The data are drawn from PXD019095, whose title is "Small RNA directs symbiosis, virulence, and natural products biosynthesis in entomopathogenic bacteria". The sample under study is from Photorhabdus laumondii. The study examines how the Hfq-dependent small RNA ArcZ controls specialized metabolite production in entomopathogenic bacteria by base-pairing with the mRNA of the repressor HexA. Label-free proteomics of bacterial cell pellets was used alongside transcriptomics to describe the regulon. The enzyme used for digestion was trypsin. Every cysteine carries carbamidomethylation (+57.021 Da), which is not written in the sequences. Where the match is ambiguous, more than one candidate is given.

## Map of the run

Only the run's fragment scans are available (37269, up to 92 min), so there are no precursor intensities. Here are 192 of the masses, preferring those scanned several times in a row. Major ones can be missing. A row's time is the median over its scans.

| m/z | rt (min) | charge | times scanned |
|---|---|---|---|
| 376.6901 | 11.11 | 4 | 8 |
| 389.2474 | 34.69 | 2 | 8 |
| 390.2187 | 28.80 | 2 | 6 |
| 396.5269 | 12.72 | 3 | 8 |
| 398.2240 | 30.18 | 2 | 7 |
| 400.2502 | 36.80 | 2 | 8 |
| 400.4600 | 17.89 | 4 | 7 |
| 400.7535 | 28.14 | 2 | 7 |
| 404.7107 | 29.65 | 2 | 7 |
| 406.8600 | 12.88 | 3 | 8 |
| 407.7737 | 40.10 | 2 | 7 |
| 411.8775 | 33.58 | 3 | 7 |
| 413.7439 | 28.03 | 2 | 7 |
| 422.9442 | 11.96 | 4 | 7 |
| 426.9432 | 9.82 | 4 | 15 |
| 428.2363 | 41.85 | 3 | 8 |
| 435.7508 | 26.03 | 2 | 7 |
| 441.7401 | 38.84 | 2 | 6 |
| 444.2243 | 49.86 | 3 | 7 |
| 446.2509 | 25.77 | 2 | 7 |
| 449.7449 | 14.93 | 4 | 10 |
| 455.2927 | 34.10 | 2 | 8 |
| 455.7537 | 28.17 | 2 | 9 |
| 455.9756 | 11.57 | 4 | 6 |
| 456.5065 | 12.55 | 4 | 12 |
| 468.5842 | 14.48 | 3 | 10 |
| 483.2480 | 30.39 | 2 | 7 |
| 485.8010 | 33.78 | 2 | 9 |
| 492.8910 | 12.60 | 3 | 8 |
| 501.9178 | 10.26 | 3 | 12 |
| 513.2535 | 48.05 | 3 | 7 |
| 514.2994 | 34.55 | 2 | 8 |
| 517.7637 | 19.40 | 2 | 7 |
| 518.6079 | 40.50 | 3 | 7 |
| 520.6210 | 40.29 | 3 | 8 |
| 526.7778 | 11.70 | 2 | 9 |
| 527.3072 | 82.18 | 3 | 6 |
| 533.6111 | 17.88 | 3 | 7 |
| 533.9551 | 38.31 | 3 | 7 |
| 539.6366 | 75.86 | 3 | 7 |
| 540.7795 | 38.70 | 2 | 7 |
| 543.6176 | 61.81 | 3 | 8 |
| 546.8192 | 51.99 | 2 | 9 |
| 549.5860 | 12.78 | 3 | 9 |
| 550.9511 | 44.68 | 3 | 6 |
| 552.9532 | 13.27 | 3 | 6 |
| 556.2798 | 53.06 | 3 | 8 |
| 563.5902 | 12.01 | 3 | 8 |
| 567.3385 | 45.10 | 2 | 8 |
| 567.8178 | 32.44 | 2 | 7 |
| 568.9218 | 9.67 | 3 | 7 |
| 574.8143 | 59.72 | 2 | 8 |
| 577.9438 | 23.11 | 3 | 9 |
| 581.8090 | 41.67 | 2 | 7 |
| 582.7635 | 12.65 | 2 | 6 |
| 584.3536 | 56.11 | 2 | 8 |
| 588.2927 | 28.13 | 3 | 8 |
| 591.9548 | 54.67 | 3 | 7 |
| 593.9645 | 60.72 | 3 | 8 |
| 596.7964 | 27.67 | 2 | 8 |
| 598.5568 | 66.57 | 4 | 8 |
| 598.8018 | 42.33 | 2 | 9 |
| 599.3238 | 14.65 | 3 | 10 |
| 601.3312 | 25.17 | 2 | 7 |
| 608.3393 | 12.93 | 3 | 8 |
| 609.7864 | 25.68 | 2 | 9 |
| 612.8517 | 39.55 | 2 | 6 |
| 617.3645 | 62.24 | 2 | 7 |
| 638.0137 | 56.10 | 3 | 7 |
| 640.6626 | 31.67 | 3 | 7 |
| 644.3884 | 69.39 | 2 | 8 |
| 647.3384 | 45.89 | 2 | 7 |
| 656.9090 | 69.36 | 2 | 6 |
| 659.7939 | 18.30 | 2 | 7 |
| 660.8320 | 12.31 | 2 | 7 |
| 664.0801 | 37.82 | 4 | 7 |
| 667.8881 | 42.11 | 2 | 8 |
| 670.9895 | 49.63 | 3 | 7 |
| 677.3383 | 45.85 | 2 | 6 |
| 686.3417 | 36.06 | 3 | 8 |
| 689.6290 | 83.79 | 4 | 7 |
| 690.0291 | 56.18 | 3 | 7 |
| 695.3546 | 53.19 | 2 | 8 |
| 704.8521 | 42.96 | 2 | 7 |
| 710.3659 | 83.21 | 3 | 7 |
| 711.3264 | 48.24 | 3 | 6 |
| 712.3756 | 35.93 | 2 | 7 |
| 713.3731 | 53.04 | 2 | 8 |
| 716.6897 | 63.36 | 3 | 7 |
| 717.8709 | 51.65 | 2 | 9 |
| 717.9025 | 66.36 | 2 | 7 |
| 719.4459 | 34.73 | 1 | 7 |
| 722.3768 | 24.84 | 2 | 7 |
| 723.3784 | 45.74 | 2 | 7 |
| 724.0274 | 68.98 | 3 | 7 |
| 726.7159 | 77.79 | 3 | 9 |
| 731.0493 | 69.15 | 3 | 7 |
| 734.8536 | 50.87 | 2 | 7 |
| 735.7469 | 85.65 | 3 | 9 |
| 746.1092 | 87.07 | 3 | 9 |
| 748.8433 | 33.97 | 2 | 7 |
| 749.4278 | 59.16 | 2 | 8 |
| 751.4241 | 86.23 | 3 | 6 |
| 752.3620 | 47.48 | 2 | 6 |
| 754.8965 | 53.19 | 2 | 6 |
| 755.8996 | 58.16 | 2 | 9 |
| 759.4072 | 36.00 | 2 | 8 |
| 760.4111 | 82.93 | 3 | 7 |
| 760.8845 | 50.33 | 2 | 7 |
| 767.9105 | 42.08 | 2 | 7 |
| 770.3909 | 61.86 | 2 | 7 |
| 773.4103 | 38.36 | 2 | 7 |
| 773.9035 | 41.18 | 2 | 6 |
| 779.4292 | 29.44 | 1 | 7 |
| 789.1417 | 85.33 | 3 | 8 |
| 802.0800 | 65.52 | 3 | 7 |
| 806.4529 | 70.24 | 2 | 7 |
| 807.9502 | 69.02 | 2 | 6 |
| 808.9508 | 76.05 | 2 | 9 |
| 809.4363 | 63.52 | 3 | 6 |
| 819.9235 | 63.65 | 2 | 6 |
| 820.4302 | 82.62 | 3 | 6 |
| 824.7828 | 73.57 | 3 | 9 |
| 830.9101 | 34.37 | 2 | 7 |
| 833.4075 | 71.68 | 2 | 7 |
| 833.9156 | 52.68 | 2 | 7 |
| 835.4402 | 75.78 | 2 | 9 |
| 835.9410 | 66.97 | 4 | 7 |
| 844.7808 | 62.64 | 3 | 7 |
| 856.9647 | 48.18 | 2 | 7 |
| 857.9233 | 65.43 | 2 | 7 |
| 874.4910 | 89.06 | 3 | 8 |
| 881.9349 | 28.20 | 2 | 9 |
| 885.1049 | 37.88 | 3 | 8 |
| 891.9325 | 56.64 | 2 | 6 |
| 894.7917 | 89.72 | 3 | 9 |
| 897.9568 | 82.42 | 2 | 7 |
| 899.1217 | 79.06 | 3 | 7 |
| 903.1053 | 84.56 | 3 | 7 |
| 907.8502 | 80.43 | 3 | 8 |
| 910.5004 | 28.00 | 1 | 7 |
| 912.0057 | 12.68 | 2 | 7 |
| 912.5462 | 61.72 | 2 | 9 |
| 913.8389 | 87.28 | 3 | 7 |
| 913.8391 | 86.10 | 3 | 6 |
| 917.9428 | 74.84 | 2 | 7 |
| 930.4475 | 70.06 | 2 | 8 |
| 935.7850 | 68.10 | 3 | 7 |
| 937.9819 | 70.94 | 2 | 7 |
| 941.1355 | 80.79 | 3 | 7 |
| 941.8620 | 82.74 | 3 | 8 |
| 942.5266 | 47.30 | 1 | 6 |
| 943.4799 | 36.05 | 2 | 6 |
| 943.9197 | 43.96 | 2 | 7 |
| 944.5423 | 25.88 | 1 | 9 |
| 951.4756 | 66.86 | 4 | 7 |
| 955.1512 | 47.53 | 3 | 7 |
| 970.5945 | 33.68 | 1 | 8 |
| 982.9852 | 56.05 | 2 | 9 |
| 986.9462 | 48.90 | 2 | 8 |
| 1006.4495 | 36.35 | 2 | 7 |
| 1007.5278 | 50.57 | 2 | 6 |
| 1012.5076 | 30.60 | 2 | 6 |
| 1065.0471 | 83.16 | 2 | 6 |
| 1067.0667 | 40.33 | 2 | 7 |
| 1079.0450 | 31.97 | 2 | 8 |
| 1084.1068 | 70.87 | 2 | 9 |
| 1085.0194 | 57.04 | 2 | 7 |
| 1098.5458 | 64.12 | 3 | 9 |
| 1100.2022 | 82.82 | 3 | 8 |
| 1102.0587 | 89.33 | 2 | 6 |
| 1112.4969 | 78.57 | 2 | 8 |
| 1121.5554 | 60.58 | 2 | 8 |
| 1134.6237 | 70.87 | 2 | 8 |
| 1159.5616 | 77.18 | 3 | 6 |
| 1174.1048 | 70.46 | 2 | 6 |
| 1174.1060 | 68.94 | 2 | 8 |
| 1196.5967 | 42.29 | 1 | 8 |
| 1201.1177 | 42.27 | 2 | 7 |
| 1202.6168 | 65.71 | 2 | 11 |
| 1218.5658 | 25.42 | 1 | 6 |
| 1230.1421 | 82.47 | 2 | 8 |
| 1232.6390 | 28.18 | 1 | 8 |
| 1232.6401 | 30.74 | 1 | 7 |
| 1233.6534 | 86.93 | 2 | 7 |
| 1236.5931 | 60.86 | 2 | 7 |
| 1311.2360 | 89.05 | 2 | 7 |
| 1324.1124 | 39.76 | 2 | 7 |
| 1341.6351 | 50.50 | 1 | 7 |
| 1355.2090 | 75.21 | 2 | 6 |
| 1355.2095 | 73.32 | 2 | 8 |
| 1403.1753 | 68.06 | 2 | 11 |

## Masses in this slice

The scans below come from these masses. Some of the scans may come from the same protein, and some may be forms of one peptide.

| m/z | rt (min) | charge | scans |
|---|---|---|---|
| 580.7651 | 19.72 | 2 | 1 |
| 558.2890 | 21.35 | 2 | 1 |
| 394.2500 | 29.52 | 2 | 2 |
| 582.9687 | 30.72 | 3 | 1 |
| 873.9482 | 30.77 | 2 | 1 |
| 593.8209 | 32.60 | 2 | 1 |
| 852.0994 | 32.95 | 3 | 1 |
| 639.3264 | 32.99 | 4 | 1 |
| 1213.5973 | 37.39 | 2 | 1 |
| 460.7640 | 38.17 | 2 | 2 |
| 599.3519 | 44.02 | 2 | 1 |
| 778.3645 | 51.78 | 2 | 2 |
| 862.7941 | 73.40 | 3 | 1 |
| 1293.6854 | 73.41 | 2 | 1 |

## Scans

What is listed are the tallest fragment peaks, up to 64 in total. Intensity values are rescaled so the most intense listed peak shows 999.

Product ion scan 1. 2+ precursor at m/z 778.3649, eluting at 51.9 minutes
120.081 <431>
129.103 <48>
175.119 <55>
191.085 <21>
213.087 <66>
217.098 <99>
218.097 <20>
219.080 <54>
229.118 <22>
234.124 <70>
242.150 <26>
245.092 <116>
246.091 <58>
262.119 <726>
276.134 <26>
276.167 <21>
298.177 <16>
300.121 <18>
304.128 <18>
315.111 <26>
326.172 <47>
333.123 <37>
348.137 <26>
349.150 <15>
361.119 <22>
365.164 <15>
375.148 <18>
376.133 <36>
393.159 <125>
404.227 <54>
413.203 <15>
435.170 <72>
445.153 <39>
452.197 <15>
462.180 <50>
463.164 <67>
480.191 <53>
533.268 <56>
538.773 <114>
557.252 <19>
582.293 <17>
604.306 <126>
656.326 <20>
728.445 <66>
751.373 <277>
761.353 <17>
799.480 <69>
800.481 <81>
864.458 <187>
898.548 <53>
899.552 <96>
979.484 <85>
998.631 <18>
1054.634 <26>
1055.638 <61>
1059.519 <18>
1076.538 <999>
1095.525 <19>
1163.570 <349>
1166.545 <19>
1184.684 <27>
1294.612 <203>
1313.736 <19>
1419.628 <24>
Plausible peptides:
  FNMSPDIFAEQTR - secure, 99%
Protein: Periplasmic chaperone PpiD (ppiD, A0A6L9JNT7)
Ion assignments: y1 (175.119), y2 (276.167), y3 (404.227), y4 (533.268), y5 (604.306), y6 (751.373), y7 (864.458), y8 (979.484), y9 (1076.538), y9^2 (538.773), y10 (1163.570), y10^2 (582.293), y11 (1294.612), b2 (262.119), b3 (393.159), b4 (480.191), y9-NH3 (1059.519), b2-NH3 (245.092), b3-H2O (375.148), b3-NH3 (376.133), b4-H2O (462.180), b4-NH3 (463.164), a2 (234.124), a3 (365.164), a4 (452.197), int. MS-CO (191.085), int. PD (213.087), int. NM-CO (218.097), int. MS (219.080), int. DI (229.118), int. NM (246.091), int. SPD (300.121), int. NMS-H2O (315.111), int. PDI (326.172), int. NMS (333.123), int. SPDI (413.203), immonium F (120.081)

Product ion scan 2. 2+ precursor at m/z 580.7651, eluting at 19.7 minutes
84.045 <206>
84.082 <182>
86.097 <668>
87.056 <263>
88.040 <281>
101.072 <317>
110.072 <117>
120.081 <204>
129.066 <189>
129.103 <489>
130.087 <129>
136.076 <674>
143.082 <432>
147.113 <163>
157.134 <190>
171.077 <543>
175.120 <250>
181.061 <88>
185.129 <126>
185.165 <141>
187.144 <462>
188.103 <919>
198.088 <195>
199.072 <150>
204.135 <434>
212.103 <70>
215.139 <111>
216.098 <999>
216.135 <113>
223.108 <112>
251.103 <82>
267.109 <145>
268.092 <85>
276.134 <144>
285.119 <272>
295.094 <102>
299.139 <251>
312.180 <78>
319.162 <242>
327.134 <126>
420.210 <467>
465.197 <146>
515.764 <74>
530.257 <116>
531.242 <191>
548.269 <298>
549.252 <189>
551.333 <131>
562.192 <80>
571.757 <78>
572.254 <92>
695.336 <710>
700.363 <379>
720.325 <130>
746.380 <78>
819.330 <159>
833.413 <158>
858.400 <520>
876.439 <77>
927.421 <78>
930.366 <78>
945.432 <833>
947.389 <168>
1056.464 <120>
Plausible peptides:
  NTSYFQTDGK - secure, 99%
Protein: Periplasmic chaperone PpiD (ppiD, A0A6L9JNT7)
Ion assignments: y1 (147.113), y2 (204.135), y3 (319.162), y4 (420.210), y5 (548.269), y6 (695.336), y7 (858.400), y8 (945.432), b2 (216.098), y1-H2O (129.103), y1-NH3 (130.087), y5-H2O (530.257), y5-NH3 (531.242), y8-H2O (927.421), b2-H2O (198.088), b2-NH3 (199.072), b3-H2O (285.119), a1 (87.056), a2 (188.103), prec-H2O^2 (571.757), prec-NH3^2 (572.254), int. SY-CO (223.108), int. SY (251.103), int. FQ (276.134), immonium Q-NH3 (84.045), immonium K-NH3 (84.082), immonium D (88.040), immonium Q (101.072), immonium F (120.081), immonium Y (136.076)

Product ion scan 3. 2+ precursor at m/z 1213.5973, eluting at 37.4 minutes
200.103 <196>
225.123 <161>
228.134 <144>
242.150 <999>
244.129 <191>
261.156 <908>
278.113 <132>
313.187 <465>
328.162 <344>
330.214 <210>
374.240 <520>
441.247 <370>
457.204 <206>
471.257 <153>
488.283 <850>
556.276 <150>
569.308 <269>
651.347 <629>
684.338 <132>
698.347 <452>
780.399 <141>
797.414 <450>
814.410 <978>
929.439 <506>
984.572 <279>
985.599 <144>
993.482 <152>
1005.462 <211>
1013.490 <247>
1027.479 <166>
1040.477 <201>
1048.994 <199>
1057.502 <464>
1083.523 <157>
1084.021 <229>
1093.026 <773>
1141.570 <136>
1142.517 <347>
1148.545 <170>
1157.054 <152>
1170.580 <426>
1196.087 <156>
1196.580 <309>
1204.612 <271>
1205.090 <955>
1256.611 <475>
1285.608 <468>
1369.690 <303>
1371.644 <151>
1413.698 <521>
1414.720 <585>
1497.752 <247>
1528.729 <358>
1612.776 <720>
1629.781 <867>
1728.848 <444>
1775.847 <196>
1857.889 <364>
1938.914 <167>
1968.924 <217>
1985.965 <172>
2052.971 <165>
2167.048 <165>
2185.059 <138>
Plausible peptides:
  IQAQQEVTDKDLQDYYNLNK - secure, 99%
Protein: Periplasmic chaperone PpiD (ppiD, A0A6L9JNT7)
Ion assignments: y2 (261.156), y3 (374.240), y4 (488.283), y5 (651.347), y6 (814.410), y7 (929.439), y8 (1057.502), y9 (1170.580), y10 (1285.608), y11 (1413.698), y12 (1528.729), y13 (1629.781), y14 (1728.848), y15 (1857.889), y16^2 (993.482), y18 (2185.059), y18^2 (1093.026), y19^2 (1157.054), b2 (242.150), b3 (313.187), b4 (441.247), b5 (569.308), b6 (698.347), b7 (797.414), b9 (1013.490), b11 (1256.611), b12 (1369.690), b13 (1497.752), b14 (1612.776), b15 (1775.847), b16 (1938.914), b18^2 (1083.523), y2-NH3 (244.129), y4-NH3 (471.257), y8-NH3 (1040.477), y16-NH3 (1968.924), y17-NH3^2 (1048.994), y18-H2O (2167.048), y18-H2O^2 (1084.021), y19-NH3^2 (1148.545), b2-NH3 (225.123), prec-NH3^2 (1205.090), int. QA (200.103), int. NL (228.134), int. YN (278.113), int. QAQ (328.162), int. AQQE (457.204), y11 isotope (1414.720)

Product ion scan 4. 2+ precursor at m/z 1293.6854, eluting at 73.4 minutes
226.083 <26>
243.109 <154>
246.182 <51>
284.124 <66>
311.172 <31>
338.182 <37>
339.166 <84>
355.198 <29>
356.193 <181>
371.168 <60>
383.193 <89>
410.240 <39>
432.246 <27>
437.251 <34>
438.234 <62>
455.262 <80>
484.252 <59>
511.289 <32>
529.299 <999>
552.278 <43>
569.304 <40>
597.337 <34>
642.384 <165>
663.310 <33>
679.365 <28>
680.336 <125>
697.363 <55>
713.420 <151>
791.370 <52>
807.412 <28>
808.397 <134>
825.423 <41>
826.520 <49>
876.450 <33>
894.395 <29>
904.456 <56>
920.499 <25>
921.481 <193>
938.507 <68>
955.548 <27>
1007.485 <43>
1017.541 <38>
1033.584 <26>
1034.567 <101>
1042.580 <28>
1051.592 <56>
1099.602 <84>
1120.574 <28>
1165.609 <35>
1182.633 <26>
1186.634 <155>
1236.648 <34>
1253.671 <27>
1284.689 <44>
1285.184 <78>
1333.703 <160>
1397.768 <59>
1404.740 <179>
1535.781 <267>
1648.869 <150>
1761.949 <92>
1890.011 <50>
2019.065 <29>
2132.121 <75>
Plausible peptides:
  QNLVNQQLIMAFSGSEIALPGEVK - secure, 99%
Protein: Periplasmic chaperone PpiD (ppiD, A0A6L9JNT7)
Ion assignments: y2 (246.182), y4 (432.246), y5 (529.299), y6 (642.384), y7 (713.420), y9 (955.548), y10 (1042.580), y11 (1099.602), y12 (1186.634), y13 (1333.703), y14 (1404.740), y15 (1535.781), y16 (1648.869), y17 (1761.949), y18 (1890.011), y20 (2132.121), b2 (243.109), b3 (356.193), b4 (455.262), b5 (569.304), b6 (697.363), b7 (825.423), b8 (938.507), b9 (1051.592), b10 (1182.633), b11 (1253.671), y5-H2O (511.289), b2-NH3 (226.083), b3-H2O (338.182), b3-NH3 (339.166), b4-H2O (437.251), b4-NH3 (438.234), b5-NH3 (552.278), b6-NH3 (680.336), b7-H2O (807.412), b7-NH3 (808.397), b8-H2O (920.499), b8-NH3 (921.481), b9-H2O (1033.584), b9-NH3 (1034.567), b10-NH3 (1165.609), b11-NH3 (1236.648), prec-H2O^2 (1284.689), prec-NH3^2 (1285.184), int. PGE (284.124), int. NQQ (371.168), int. PGEV (383.193), int. NQQL (484.252)

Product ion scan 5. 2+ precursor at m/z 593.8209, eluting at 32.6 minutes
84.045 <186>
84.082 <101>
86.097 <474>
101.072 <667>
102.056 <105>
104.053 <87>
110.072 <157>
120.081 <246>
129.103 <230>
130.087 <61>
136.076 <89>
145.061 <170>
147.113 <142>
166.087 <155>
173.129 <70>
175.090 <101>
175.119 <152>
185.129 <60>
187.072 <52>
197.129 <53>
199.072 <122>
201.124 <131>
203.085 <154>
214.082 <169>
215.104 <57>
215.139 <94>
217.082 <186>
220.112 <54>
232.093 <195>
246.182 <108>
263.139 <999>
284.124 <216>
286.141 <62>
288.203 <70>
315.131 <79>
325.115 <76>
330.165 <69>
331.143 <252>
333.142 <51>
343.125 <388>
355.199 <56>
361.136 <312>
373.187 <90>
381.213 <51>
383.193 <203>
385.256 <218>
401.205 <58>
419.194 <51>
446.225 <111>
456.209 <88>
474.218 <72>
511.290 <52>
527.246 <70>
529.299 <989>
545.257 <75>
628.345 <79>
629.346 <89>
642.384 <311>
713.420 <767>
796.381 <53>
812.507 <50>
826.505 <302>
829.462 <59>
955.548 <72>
Compared with scan 4, this peptide measures about 1399.73 Da lighter. Shared peaks include that scan's y2, y5, y6, y7 and y9.
Plausible peptides:
  SGSEIALPGEVK - secure, 99%
Protein: Periplasmic chaperone PpiD (ppiD, A0A6L9JNT7)
Ion assignments: y1 (147.113), y2 (246.182), y5 (529.299), y6 (642.384), y7 (713.420), y8 (826.505), y9 (955.548), b2 (145.061), b3 (232.093), b4 (361.136), b5 (474.218), b6 (545.257), y1-H2O (129.103), y1-NH3 (130.087), y5-H2O (511.290), b3-H2O (214.082), b4-H2O (343.125), b5-H2O (456.209), b6-H2O (527.246), a4 (333.142), a5 (446.225), int. IA (185.129), int. GE (187.072), int. SE-H2O (199.072), int. SE (217.082), int. PGE (284.124), int. GEV (286.141), int. SEI (330.165), int. PGEV (383.193), int. SEIA (401.205), immonium E-H2O (84.045), immonium K-NH3 (84.082), immonium L/I (86.097), immonium E (102.056)

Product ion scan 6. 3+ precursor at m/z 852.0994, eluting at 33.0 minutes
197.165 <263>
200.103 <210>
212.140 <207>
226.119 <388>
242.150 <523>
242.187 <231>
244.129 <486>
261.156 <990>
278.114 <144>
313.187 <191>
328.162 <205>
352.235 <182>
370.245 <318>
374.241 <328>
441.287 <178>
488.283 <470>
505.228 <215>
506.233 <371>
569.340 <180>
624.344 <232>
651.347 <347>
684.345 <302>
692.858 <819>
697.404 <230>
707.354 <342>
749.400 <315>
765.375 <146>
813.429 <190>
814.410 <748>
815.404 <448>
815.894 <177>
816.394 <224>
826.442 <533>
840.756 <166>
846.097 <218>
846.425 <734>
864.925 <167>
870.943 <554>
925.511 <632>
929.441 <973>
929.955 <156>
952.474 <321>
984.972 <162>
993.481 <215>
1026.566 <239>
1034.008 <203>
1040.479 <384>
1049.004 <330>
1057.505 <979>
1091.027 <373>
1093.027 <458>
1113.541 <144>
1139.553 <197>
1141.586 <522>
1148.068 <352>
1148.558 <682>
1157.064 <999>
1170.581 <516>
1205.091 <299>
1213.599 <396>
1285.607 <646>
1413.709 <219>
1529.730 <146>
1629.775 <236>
Relative to scan 3, this peptide measures about 128.10 Da heavier. The peaks in common include that scan's y8, y9, y10, y11, y13, y16^2, y18^2 and y19^2. Shifted by that mass: that scan's b2 to 370.245 (b3 here), b3 to 441.287 (b4 here), b4 to 569.340 (b5 here), b5 to 697.404 (b6 here), b6 to 826.442 (b7 here).
Plausible peptides:
  KIQAQQEVTDKDLQDYYNLNK - secure, 99%
Protein: Periplasmic chaperone PpiD (ppiD, A0A6L9JNT7)
Ion assignments: y2 (261.156), y3 (374.241), y4 (488.283), y5 (651.347), y6 (814.410), y7 (929.441), y8 (1057.505), y9 (1170.581), y10 (1285.607), y11 (1413.709), y11^2 (707.354), y13 (1629.775), y14^2 (864.925), y16^2 (993.481), y18^2 (1093.027), y19^2 (1157.064), y20^2 (1213.599), b2 (242.187), b3 (370.245), b4 (441.287), b5 (569.340), b6 (697.404), b7 (826.442), b8 (925.511), b9 (1026.566), b10 (1141.586), b12^2 (692.858), b13^2 (749.400), b14^2 (813.429), b15^2 (870.943), b16^2 (952.474), b17^2 (1034.008), b18^2 (1091.027), y2-NH3 (244.129), y8-NH3 (1040.479), y16-NH3^2 (984.972), y20-NH3^2 (1205.091), b3-H2O (352.235), b4-H2O^2 (212.140), b12-NH3^2 (684.345), prec-H2O^3 (846.097), prec-NH3^3 (846.425), int. QA (200.103), int. IQ (242.150), int. YN (278.114), int. IQA (313.187), int. QAQ (328.162), y6 isotope (815.404), y6 2nd isotope (816.394)

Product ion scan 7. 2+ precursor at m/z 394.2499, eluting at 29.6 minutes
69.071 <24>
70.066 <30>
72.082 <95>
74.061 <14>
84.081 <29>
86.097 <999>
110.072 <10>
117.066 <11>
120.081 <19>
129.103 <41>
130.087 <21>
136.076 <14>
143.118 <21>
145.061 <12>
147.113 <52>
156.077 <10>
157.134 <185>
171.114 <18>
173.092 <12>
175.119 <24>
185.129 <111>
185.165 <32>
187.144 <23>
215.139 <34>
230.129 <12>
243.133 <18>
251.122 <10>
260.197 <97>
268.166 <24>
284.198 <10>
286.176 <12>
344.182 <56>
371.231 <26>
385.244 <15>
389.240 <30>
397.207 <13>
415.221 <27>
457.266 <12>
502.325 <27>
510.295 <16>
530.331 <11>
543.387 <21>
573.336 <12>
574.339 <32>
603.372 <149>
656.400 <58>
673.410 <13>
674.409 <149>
Plausible peptides:
  IATLELK - secure, 99%
Protein: Periplasmic chaperone PpiD (ppiD, A0A6L9JNT7)
Ion assignments: y1 (147.113), y2 (260.197), y3 (389.240), y4 (502.325), y5 (603.372), y6 (674.409), b2 (185.129), b3 (286.176), y1-H2O (129.103), y1-NH3 (130.087), y3-H2O (371.231), y6-H2O (656.400), b3-H2O (268.166), b5-H2O (510.295), a2 (157.134), prec-H2O^2 (385.244), int. AT (173.092), int. TL-CO (187.144), int. TL (215.139), int. LE (243.133), int. TLE (344.182), int. ATLE (415.221), int. TLEL (457.266), immonium T (74.061), immonium K-NH3 (84.081), immonium L/I (86.097)

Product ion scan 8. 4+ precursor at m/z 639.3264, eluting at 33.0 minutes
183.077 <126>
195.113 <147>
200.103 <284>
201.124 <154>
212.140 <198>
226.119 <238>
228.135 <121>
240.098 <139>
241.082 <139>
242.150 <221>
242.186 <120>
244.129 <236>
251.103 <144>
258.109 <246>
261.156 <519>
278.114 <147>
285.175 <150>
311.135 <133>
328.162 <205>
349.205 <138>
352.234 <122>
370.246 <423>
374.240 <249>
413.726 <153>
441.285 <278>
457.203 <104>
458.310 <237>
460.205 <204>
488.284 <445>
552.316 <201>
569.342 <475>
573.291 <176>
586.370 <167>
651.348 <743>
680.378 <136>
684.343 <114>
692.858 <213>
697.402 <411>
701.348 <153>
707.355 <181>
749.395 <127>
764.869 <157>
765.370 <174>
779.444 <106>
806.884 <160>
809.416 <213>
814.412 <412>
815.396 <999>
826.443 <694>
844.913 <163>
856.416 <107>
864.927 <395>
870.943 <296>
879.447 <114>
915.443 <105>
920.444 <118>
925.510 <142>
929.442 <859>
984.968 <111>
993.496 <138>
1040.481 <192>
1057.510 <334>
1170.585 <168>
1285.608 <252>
The same neutral mass as scan 6, at another charge and at about the same time. The peaks in common include that scan's y4, y5, y6, y7, y9, y10, y11^2 and y14^2.
Plausible peptides:
  KIQAQQEVTDKDLQDYYNLNK - secure, 99%
Protein: Periplasmic chaperone PpiD (ppiD, A0A6L9JNT7)
Ion assignments: y2 (261.156), y3 (374.240), y4 (488.284), y5 (651.348), y6 (814.412), y7 (929.442), y9 (1170.585), y10 (1285.608), y11^2 (707.355), y12^2 (764.869), y13^2 (815.396), y14^2 (864.927), b2 (242.186), b3 (370.246), b4 (441.285), b5 (569.342), b5^2 (285.175), b6 (697.402), b6^2 (349.205), b7 (826.443), b7^2 (413.726), b8 (925.510), b12^2 (692.858), b13^2 (749.395), b15^2 (870.943), y2-NH3 (244.129), y13-NH3^2 (806.884), y14-NH3^2 (856.416), y15-H2O^2 (920.444), y16-NH3^2 (984.968), b3-H2O (352.234), b4-H2O^2 (212.140), b5-NH3 (552.316), b6-NH3 (680.378), b12-NH3^2 (684.343), int. QA (200.103), int. VT (201.124), int. NL (228.135), int. QE-H2O (240.098), int. IQ (242.150), int. QE (258.109), int. YN (278.114), int. QAQ (328.162), int. AQQE (457.203), int. TDKD (460.205), y12^2 isotope (765.370)

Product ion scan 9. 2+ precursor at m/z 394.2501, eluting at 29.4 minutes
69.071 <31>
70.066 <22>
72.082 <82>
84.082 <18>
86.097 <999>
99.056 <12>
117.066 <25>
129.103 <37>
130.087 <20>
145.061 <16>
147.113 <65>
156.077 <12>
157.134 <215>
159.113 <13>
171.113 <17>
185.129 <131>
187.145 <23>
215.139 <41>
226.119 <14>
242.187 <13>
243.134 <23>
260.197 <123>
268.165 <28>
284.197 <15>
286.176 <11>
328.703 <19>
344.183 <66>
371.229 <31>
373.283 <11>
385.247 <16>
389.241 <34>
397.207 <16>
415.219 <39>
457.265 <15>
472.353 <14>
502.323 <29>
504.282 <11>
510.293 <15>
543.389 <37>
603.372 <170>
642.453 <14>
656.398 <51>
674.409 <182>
Same precursor as scan 7 and at about the same time. Recurring here: scan 7's b2, b3, y1, y2, y3, y4, y5 and y6.
Plausible peptides:
  IATLELK - secure, 99%
Protein: Periplasmic chaperone PpiD (ppiD, A0A6L9JNT7)
Ion assignments: y1 (147.113), y2 (260.197), y3 (389.241), y4 (502.323), y5 (603.372), y6 (674.409), b2 (185.129), b3 (286.176), y1-H2O (129.103), y1-NH3 (130.087), y2-H2O (242.187), y3-H2O (371.229), y6-H2O (656.398), y6-H2O^2 (328.703), b3-H2O (268.165), b5-H2O (510.293), a2 (157.134), prec-H2O^2 (385.247), int. TL-CO (187.145), int. TL (215.139), int. LE (243.134), int. TLE (344.183), int. ATLE (415.219), int. TLEL (457.265), immonium K-NH3 (84.082), immonium L/I (86.097)

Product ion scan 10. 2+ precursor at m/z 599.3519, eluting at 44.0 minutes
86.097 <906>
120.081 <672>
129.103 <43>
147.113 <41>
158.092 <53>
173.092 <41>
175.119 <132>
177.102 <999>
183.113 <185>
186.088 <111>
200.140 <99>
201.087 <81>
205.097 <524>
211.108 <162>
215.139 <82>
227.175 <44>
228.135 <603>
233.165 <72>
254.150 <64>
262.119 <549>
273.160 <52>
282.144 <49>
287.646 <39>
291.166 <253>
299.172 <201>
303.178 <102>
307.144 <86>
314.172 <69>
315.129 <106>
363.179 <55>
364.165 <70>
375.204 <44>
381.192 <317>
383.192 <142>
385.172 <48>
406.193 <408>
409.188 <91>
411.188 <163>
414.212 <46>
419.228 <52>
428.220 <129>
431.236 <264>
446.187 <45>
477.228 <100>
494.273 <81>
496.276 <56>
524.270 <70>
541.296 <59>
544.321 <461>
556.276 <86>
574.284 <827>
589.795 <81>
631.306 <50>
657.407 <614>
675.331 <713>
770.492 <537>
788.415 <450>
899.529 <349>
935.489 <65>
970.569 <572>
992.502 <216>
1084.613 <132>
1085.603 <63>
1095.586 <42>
Plausible peptides:
  LNAELLLQQR - secure, 99%
Protein: Periplasmic chaperone PpiD (ppiD, A0A6L9JNT7)
Ion assignments: y1 (175.119), y2 (303.178), y3 (431.236), y4 (544.321), y5 (657.407), y6 (770.492), y7 (899.529), y8 (970.569), y9 (1084.613), b2 (228.135), b3 (299.172), b5 (541.296), y1-NH3 (158.092), y3-NH3 (414.212), b2-NH3 (211.108), b3-NH3 (282.144), b4-NH3 (411.188), b5-NH3 (524.270), a2 (200.140), int. AE-CO (173.092), int. NA (186.088), int. AE (201.087), int. LL (227.175), int. AEL (314.172), int. NAE (315.129), int. NAEL (428.220), immonium L/I (86.097), y9 isotope (1085.603)
Probable co-eluting peptide: GFGFITPADGSK, 2+, precursor 598.80. Ions: y1 (147.113), b2 (205.097), b3 (262.119), y3 (291.166), y4 (406.193), b4 (409.188), y5 (477.228), y6 (574.284), y7 (675.331), y8 (788.415), y9 (935.489), y10 (992.502)

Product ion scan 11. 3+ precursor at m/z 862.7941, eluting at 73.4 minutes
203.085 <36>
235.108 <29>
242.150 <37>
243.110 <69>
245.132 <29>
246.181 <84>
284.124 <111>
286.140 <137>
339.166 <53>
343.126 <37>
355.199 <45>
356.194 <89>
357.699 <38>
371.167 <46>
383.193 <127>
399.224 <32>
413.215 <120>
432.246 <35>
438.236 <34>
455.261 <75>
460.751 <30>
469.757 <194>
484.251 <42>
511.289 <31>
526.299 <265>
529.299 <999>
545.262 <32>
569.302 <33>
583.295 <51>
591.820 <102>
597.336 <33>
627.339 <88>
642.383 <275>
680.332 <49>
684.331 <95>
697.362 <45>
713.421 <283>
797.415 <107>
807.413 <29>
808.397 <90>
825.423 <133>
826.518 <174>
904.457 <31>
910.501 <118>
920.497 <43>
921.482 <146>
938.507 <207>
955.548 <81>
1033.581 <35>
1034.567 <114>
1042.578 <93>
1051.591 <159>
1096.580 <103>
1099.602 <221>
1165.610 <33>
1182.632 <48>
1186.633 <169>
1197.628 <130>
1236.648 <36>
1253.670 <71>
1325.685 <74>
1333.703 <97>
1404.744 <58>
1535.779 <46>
Same neutral mass as scan 4, at another charge and at about the same time. The peaks in common include that scan's y7, y9, y10, y11, y12, y13, y14 and y15.
Plausible peptides:
  QNLVNQQLIMAFSGSEIALPGEVK - secure, 99%
Protein: Periplasmic chaperone PpiD (ppiD, A0A6L9JNT7)
Ion assignments: y2 (246.181), y4 (432.246), y5 (529.299), y6 (642.383), y7 (713.421), y9 (955.548), y10 (1042.578), y11 (1099.602), y12 (1186.633), y13 (1333.703), y14 (1404.744), y15 (1535.779), b2 (243.110), b3 (356.194), b4 (455.261), b5 (569.302), b6 (697.362), b7 (825.423), b8 (938.507), b9 (1051.591), b10 (1182.632), b11 (1253.670), y5-H2O (511.289), b3-NH3 (339.166), b4-NH3 (438.236), b6-NH3 (680.332), b7-H2O (807.413), b7-NH3 (808.397), b8-H2O (920.497), b8-NH3 (921.482), b9-H2O (1033.581), b9-NH3 (1034.567), b10-NH3 (1165.610), b11-NH3 (1236.648), int. MA (203.085), int. FS (235.108), int. QL (242.150), int. IM (245.132), int. PGE (284.124), int. NQQ (371.167), int. PGEV (383.193), int. NQQL (484.251)
Probable co-eluting peptide: DGILQTWLLTSYSAR, 2+, precursor 862.46. Ions: b3 (286.140), b4 (399.224), y6 (684.331), y7 (797.415), y8 (910.501), y9 (1096.580), y10 (1197.628), y11 (1325.685)

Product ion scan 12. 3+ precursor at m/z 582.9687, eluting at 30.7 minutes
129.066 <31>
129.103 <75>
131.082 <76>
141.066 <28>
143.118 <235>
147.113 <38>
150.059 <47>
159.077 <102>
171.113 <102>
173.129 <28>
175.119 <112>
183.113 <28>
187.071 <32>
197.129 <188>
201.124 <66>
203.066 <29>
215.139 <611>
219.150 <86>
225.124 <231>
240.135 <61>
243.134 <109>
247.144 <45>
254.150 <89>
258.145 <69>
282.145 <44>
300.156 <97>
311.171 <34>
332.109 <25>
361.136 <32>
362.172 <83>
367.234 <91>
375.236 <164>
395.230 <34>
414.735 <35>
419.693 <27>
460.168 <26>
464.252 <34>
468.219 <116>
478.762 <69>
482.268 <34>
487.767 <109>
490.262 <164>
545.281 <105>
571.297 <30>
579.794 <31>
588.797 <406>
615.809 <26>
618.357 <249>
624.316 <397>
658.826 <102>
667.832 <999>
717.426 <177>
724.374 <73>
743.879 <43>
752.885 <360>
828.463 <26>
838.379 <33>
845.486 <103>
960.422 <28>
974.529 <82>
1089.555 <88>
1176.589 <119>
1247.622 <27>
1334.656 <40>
Plausible peptides:
  ELGLSASDEQVKDSIR - secure, 99%
Protein: Periplasmic chaperone PpiD (ppiD, A0A6L9JNT7)
Ion assignments: y1 (175.119), y3 (375.236), y4 (490.262), y5 (618.357), y6 (717.426), y7 (845.486), y8 (974.529), y8^2 (487.767), y9 (1089.555), y9^2 (545.281), y10 (1176.589), y10^2 (588.797), y11 (1247.622), y11^2 (624.316), y12 (1334.656), y12^2 (667.832), y13^2 (724.374), y14^2 (752.885), b2 (243.134), b3 (300.156), y7-NH3 (828.463), y7-NH3^2 (414.735), y8-H2O^2 (478.762), y10-H2O^2 (579.794), y12-H2O^2 (658.826), y14-H2O^2 (743.879), b2-H2O (225.124), b3-H2O (282.145), b4-H2O (395.230), a2 (215.139), int. SA-CO (131.082), int. SA-H2O (141.066), int. LG-CO (143.118), int. SA (159.077), int. LG (171.113), int. LS-CO (173.129), int. LS-H2O (183.113), int. LS (201.124), int. SD (203.066), int. GLS-H2O (240.135), int. GLS (258.145), int. SDE (332.109), int. SASD (361.136), int. SDEQ (460.168)

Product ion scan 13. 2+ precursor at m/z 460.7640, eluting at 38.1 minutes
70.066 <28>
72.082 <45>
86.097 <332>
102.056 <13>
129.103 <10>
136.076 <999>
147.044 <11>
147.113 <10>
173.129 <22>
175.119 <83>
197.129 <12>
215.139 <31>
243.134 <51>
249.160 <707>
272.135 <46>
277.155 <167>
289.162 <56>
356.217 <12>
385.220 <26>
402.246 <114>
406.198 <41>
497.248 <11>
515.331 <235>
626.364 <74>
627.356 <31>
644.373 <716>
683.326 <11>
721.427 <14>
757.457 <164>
Plausible peptides:
  YLELLNR - secure, 99%
Protein: Periplasmic chaperone PpiD (ppiD, A0A6L9JNT7)
Ion assignments: y1 (175.119), y2 (289.162), y3 (402.246), y4 (515.331), y5 (644.373), y6 (757.457), b2 (277.155), b3 (406.198), y2-NH3 (272.135), y3-NH3 (385.220), y5-H2O (626.364), a2 (249.160), int. LE-CO (215.139), int. LE (243.134), int. LEL (356.217), immonium L/I (86.097), immonium E (102.056), immonium Y (136.076)

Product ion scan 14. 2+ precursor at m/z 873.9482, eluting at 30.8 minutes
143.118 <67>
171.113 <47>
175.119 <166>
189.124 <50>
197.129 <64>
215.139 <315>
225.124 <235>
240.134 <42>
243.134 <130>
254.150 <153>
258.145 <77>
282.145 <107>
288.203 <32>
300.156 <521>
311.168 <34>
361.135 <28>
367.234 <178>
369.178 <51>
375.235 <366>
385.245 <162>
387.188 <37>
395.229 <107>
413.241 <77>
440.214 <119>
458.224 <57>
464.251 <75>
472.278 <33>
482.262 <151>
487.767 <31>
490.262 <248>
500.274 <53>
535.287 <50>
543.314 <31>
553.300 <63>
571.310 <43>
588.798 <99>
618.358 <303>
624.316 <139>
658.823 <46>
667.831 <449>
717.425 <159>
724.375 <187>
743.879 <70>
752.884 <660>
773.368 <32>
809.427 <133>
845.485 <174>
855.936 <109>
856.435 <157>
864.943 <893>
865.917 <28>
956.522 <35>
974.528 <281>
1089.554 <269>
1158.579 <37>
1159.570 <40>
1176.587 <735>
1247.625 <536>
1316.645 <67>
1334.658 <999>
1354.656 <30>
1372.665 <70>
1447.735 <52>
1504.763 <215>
The same neutral mass as scan 12, at another charge and at about the same time. Shared peaks include scan 12's y10, y10^2, y11, y11^2, y12, y12^2, y13^2 and y14^2.
Plausible peptides:
  ELGLSASDEQVKDSIR - secure, 99%
Protein: Periplasmic chaperone PpiD (ppiD, A0A6L9JNT7)
Ion assignments: y1 (175.119), y2 (288.203), y3 (375.235), y4 (490.262), y5 (618.358), y6 (717.425), y7 (845.485), y8 (974.528), y8^2 (487.767), y9 (1089.554), y10 (1176.587), y10^2 (588.798), y11 (1247.625), y11^2 (624.316), y12 (1334.658), y12^2 (667.831), y13 (1447.735), y13^2 (724.375), y14 (1504.763), y14^2 (752.884), y15^2 (809.427), b2 (243.134), b3 (300.156), b4 (413.241), b5 (500.274), b6 (571.310), b8 (773.368), b13 (1372.665), y8-H2O (956.522), y10-H2O (1158.579), y10-NH3 (1159.570), y12-H2O (1316.645), y12-H2O^2 (658.823), y14-H2O^2 (743.879), b2-H2O (225.124), b3-H2O (282.145), b4-H2O (395.229), b5-H2O (482.262), b6-H2O (553.300), b13-H2O (1354.656), a2 (215.139), a4 (385.245), a5 (472.278), a6 (543.314), prec-H2O^2 (864.943), int. LG-CO (143.118), int. LG (171.113), int. GLS-H2O (240.134), int. GLS (258.145), int. SASD (361.135)

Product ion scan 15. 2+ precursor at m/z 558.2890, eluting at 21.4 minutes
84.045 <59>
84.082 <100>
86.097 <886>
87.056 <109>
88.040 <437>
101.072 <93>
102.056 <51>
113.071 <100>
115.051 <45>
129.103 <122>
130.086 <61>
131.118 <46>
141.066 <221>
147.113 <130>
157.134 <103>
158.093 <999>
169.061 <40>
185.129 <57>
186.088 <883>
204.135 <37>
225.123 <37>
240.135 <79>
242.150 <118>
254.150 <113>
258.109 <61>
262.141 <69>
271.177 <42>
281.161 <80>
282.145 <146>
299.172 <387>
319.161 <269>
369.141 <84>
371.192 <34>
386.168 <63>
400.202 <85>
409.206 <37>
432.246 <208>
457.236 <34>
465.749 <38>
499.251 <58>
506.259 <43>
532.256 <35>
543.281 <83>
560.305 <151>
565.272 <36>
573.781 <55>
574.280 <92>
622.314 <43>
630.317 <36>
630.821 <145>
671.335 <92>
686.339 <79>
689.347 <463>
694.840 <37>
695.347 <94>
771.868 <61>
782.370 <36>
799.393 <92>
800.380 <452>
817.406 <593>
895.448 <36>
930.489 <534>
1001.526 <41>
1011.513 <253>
Plausible peptides:
  NALQEQLGDK - secure, 99%
Protein: Periplasmic chaperone PpiD (ppiD, A0A6L9JNT7)
Ion assignments: y1 (147.113), y2 (262.141), y3 (319.161), y4 (432.246), y5 (560.305), y6 (689.347), y7 (817.406), y7^2 (409.206), y8 (930.489), y8^2 (465.749), y9 (1001.526), b2 (186.088), b3 (299.172), y1-H2O (129.103), y1-NH3 (130.086), y5-NH3 (543.281), y6-H2O (671.335), y7-H2O (799.393), y7-NH3 (800.380), y7-H2O^2 (400.202), y8-NH3^2 (457.236), b2-NH3 (169.061), b3-H2O (281.161), b3-NH3 (282.145), a1 (87.056), a2 (158.093), a3 (271.177), int. AL-CO (157.134), int. AL (185.129), int. LQ (242.150), int. QE (258.109), int. LQE (371.192), int. QEQ (386.168), int. LQEQ (499.251), immonium E-H2O (84.045), immonium K-NH3 (84.082), immonium L/I (86.097), immonium D (88.040), immonium Q (101.072), immonium E (102.056)

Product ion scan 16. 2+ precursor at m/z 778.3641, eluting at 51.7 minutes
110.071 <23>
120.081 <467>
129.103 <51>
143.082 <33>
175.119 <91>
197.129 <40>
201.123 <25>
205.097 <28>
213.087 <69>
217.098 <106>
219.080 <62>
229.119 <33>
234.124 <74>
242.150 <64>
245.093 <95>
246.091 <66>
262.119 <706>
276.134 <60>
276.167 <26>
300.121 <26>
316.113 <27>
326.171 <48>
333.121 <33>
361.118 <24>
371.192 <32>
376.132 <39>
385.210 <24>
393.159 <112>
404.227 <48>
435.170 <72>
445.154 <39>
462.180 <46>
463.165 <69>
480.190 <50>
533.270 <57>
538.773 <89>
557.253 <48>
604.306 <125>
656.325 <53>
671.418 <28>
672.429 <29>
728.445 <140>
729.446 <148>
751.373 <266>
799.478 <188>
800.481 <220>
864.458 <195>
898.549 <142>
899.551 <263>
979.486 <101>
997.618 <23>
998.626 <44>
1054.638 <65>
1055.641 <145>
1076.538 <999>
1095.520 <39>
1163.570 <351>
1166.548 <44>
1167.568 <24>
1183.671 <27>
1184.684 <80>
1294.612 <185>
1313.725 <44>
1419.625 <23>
Same precursor as scan 1 and at about the same time. Recurring here: scan 1's y5, y6, y7, y8, y9, y9^2, y10 and y11.
Plausible peptides:
  FNMSPDIFAEQTR - secure, 99%
Protein: Periplasmic chaperone PpiD (ppiD, A0A6L9JNT7)
Ion assignments: y1 (175.119), y2 (276.167), y3 (404.227), y4 (533.270), y5 (604.306), y6 (751.373), y7 (864.458), y8 (979.486), y9 (1076.538), y9^2 (538.773), y10 (1163.570), y11 (1294.612), b2 (262.119), b3 (393.159), b4 (480.190), b2-NH3 (245.093), b3-NH3 (376.132), b4-H2O (462.180), b4-NH3 (463.165), a2 (234.124), int. DI-CO (201.123), int. PD (213.087), int. MS (219.080), int. DI (229.119), int. NM (246.091), int. SPD (300.121), int. PDI (326.171), int. NMS (333.121), immonium F (120.081)

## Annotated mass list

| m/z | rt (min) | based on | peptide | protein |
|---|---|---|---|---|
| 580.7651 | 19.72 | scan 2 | NTSYFQTDGK | ppiD |
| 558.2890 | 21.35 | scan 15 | NALQEQLGDK | ppiD |
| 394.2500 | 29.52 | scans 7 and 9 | IATLELK | ppiD |
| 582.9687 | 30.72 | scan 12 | ELGLSASDEQVKDSIR | ppiD |
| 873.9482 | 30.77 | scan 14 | ELGLSASDEQVKDSIR | ppiD |
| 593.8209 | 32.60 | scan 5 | SGSEIALPGEVK | ppiD |
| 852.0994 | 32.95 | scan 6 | KIQAQQEVTDKDLQDYYNLNK | ppiD |
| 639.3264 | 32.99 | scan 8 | KIQAQQEVTDKDLQDYYNLNK | ppiD |
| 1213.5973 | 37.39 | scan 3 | IQAQQEVTDKDLQDYYNLNK | ppiD |
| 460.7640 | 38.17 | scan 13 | YLELLNR | ppiD |
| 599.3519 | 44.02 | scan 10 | LNAELLLQQR | ppiD |
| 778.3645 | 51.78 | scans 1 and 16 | FNMSPDIFAEQTR | ppiD |
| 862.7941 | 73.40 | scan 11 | QNLVNQQLIMAFSGSEIALPGEVK | ppiD |
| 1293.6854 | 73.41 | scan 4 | QNLVNQQLIMAFSGSEIALPGEVK | ppiD |

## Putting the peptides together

- Scans 1, 2, 3, 4, 5, 6, 7, 8, 9, 10, 11, 12, 13, 14, 15 and 16: 11 peptides of Periplasmic chaperone PpiD (ppiD, A0A6L9JNT7). These scans cover residues 64-73, 107-132, 138-191 and 195-222 of its 623 residues.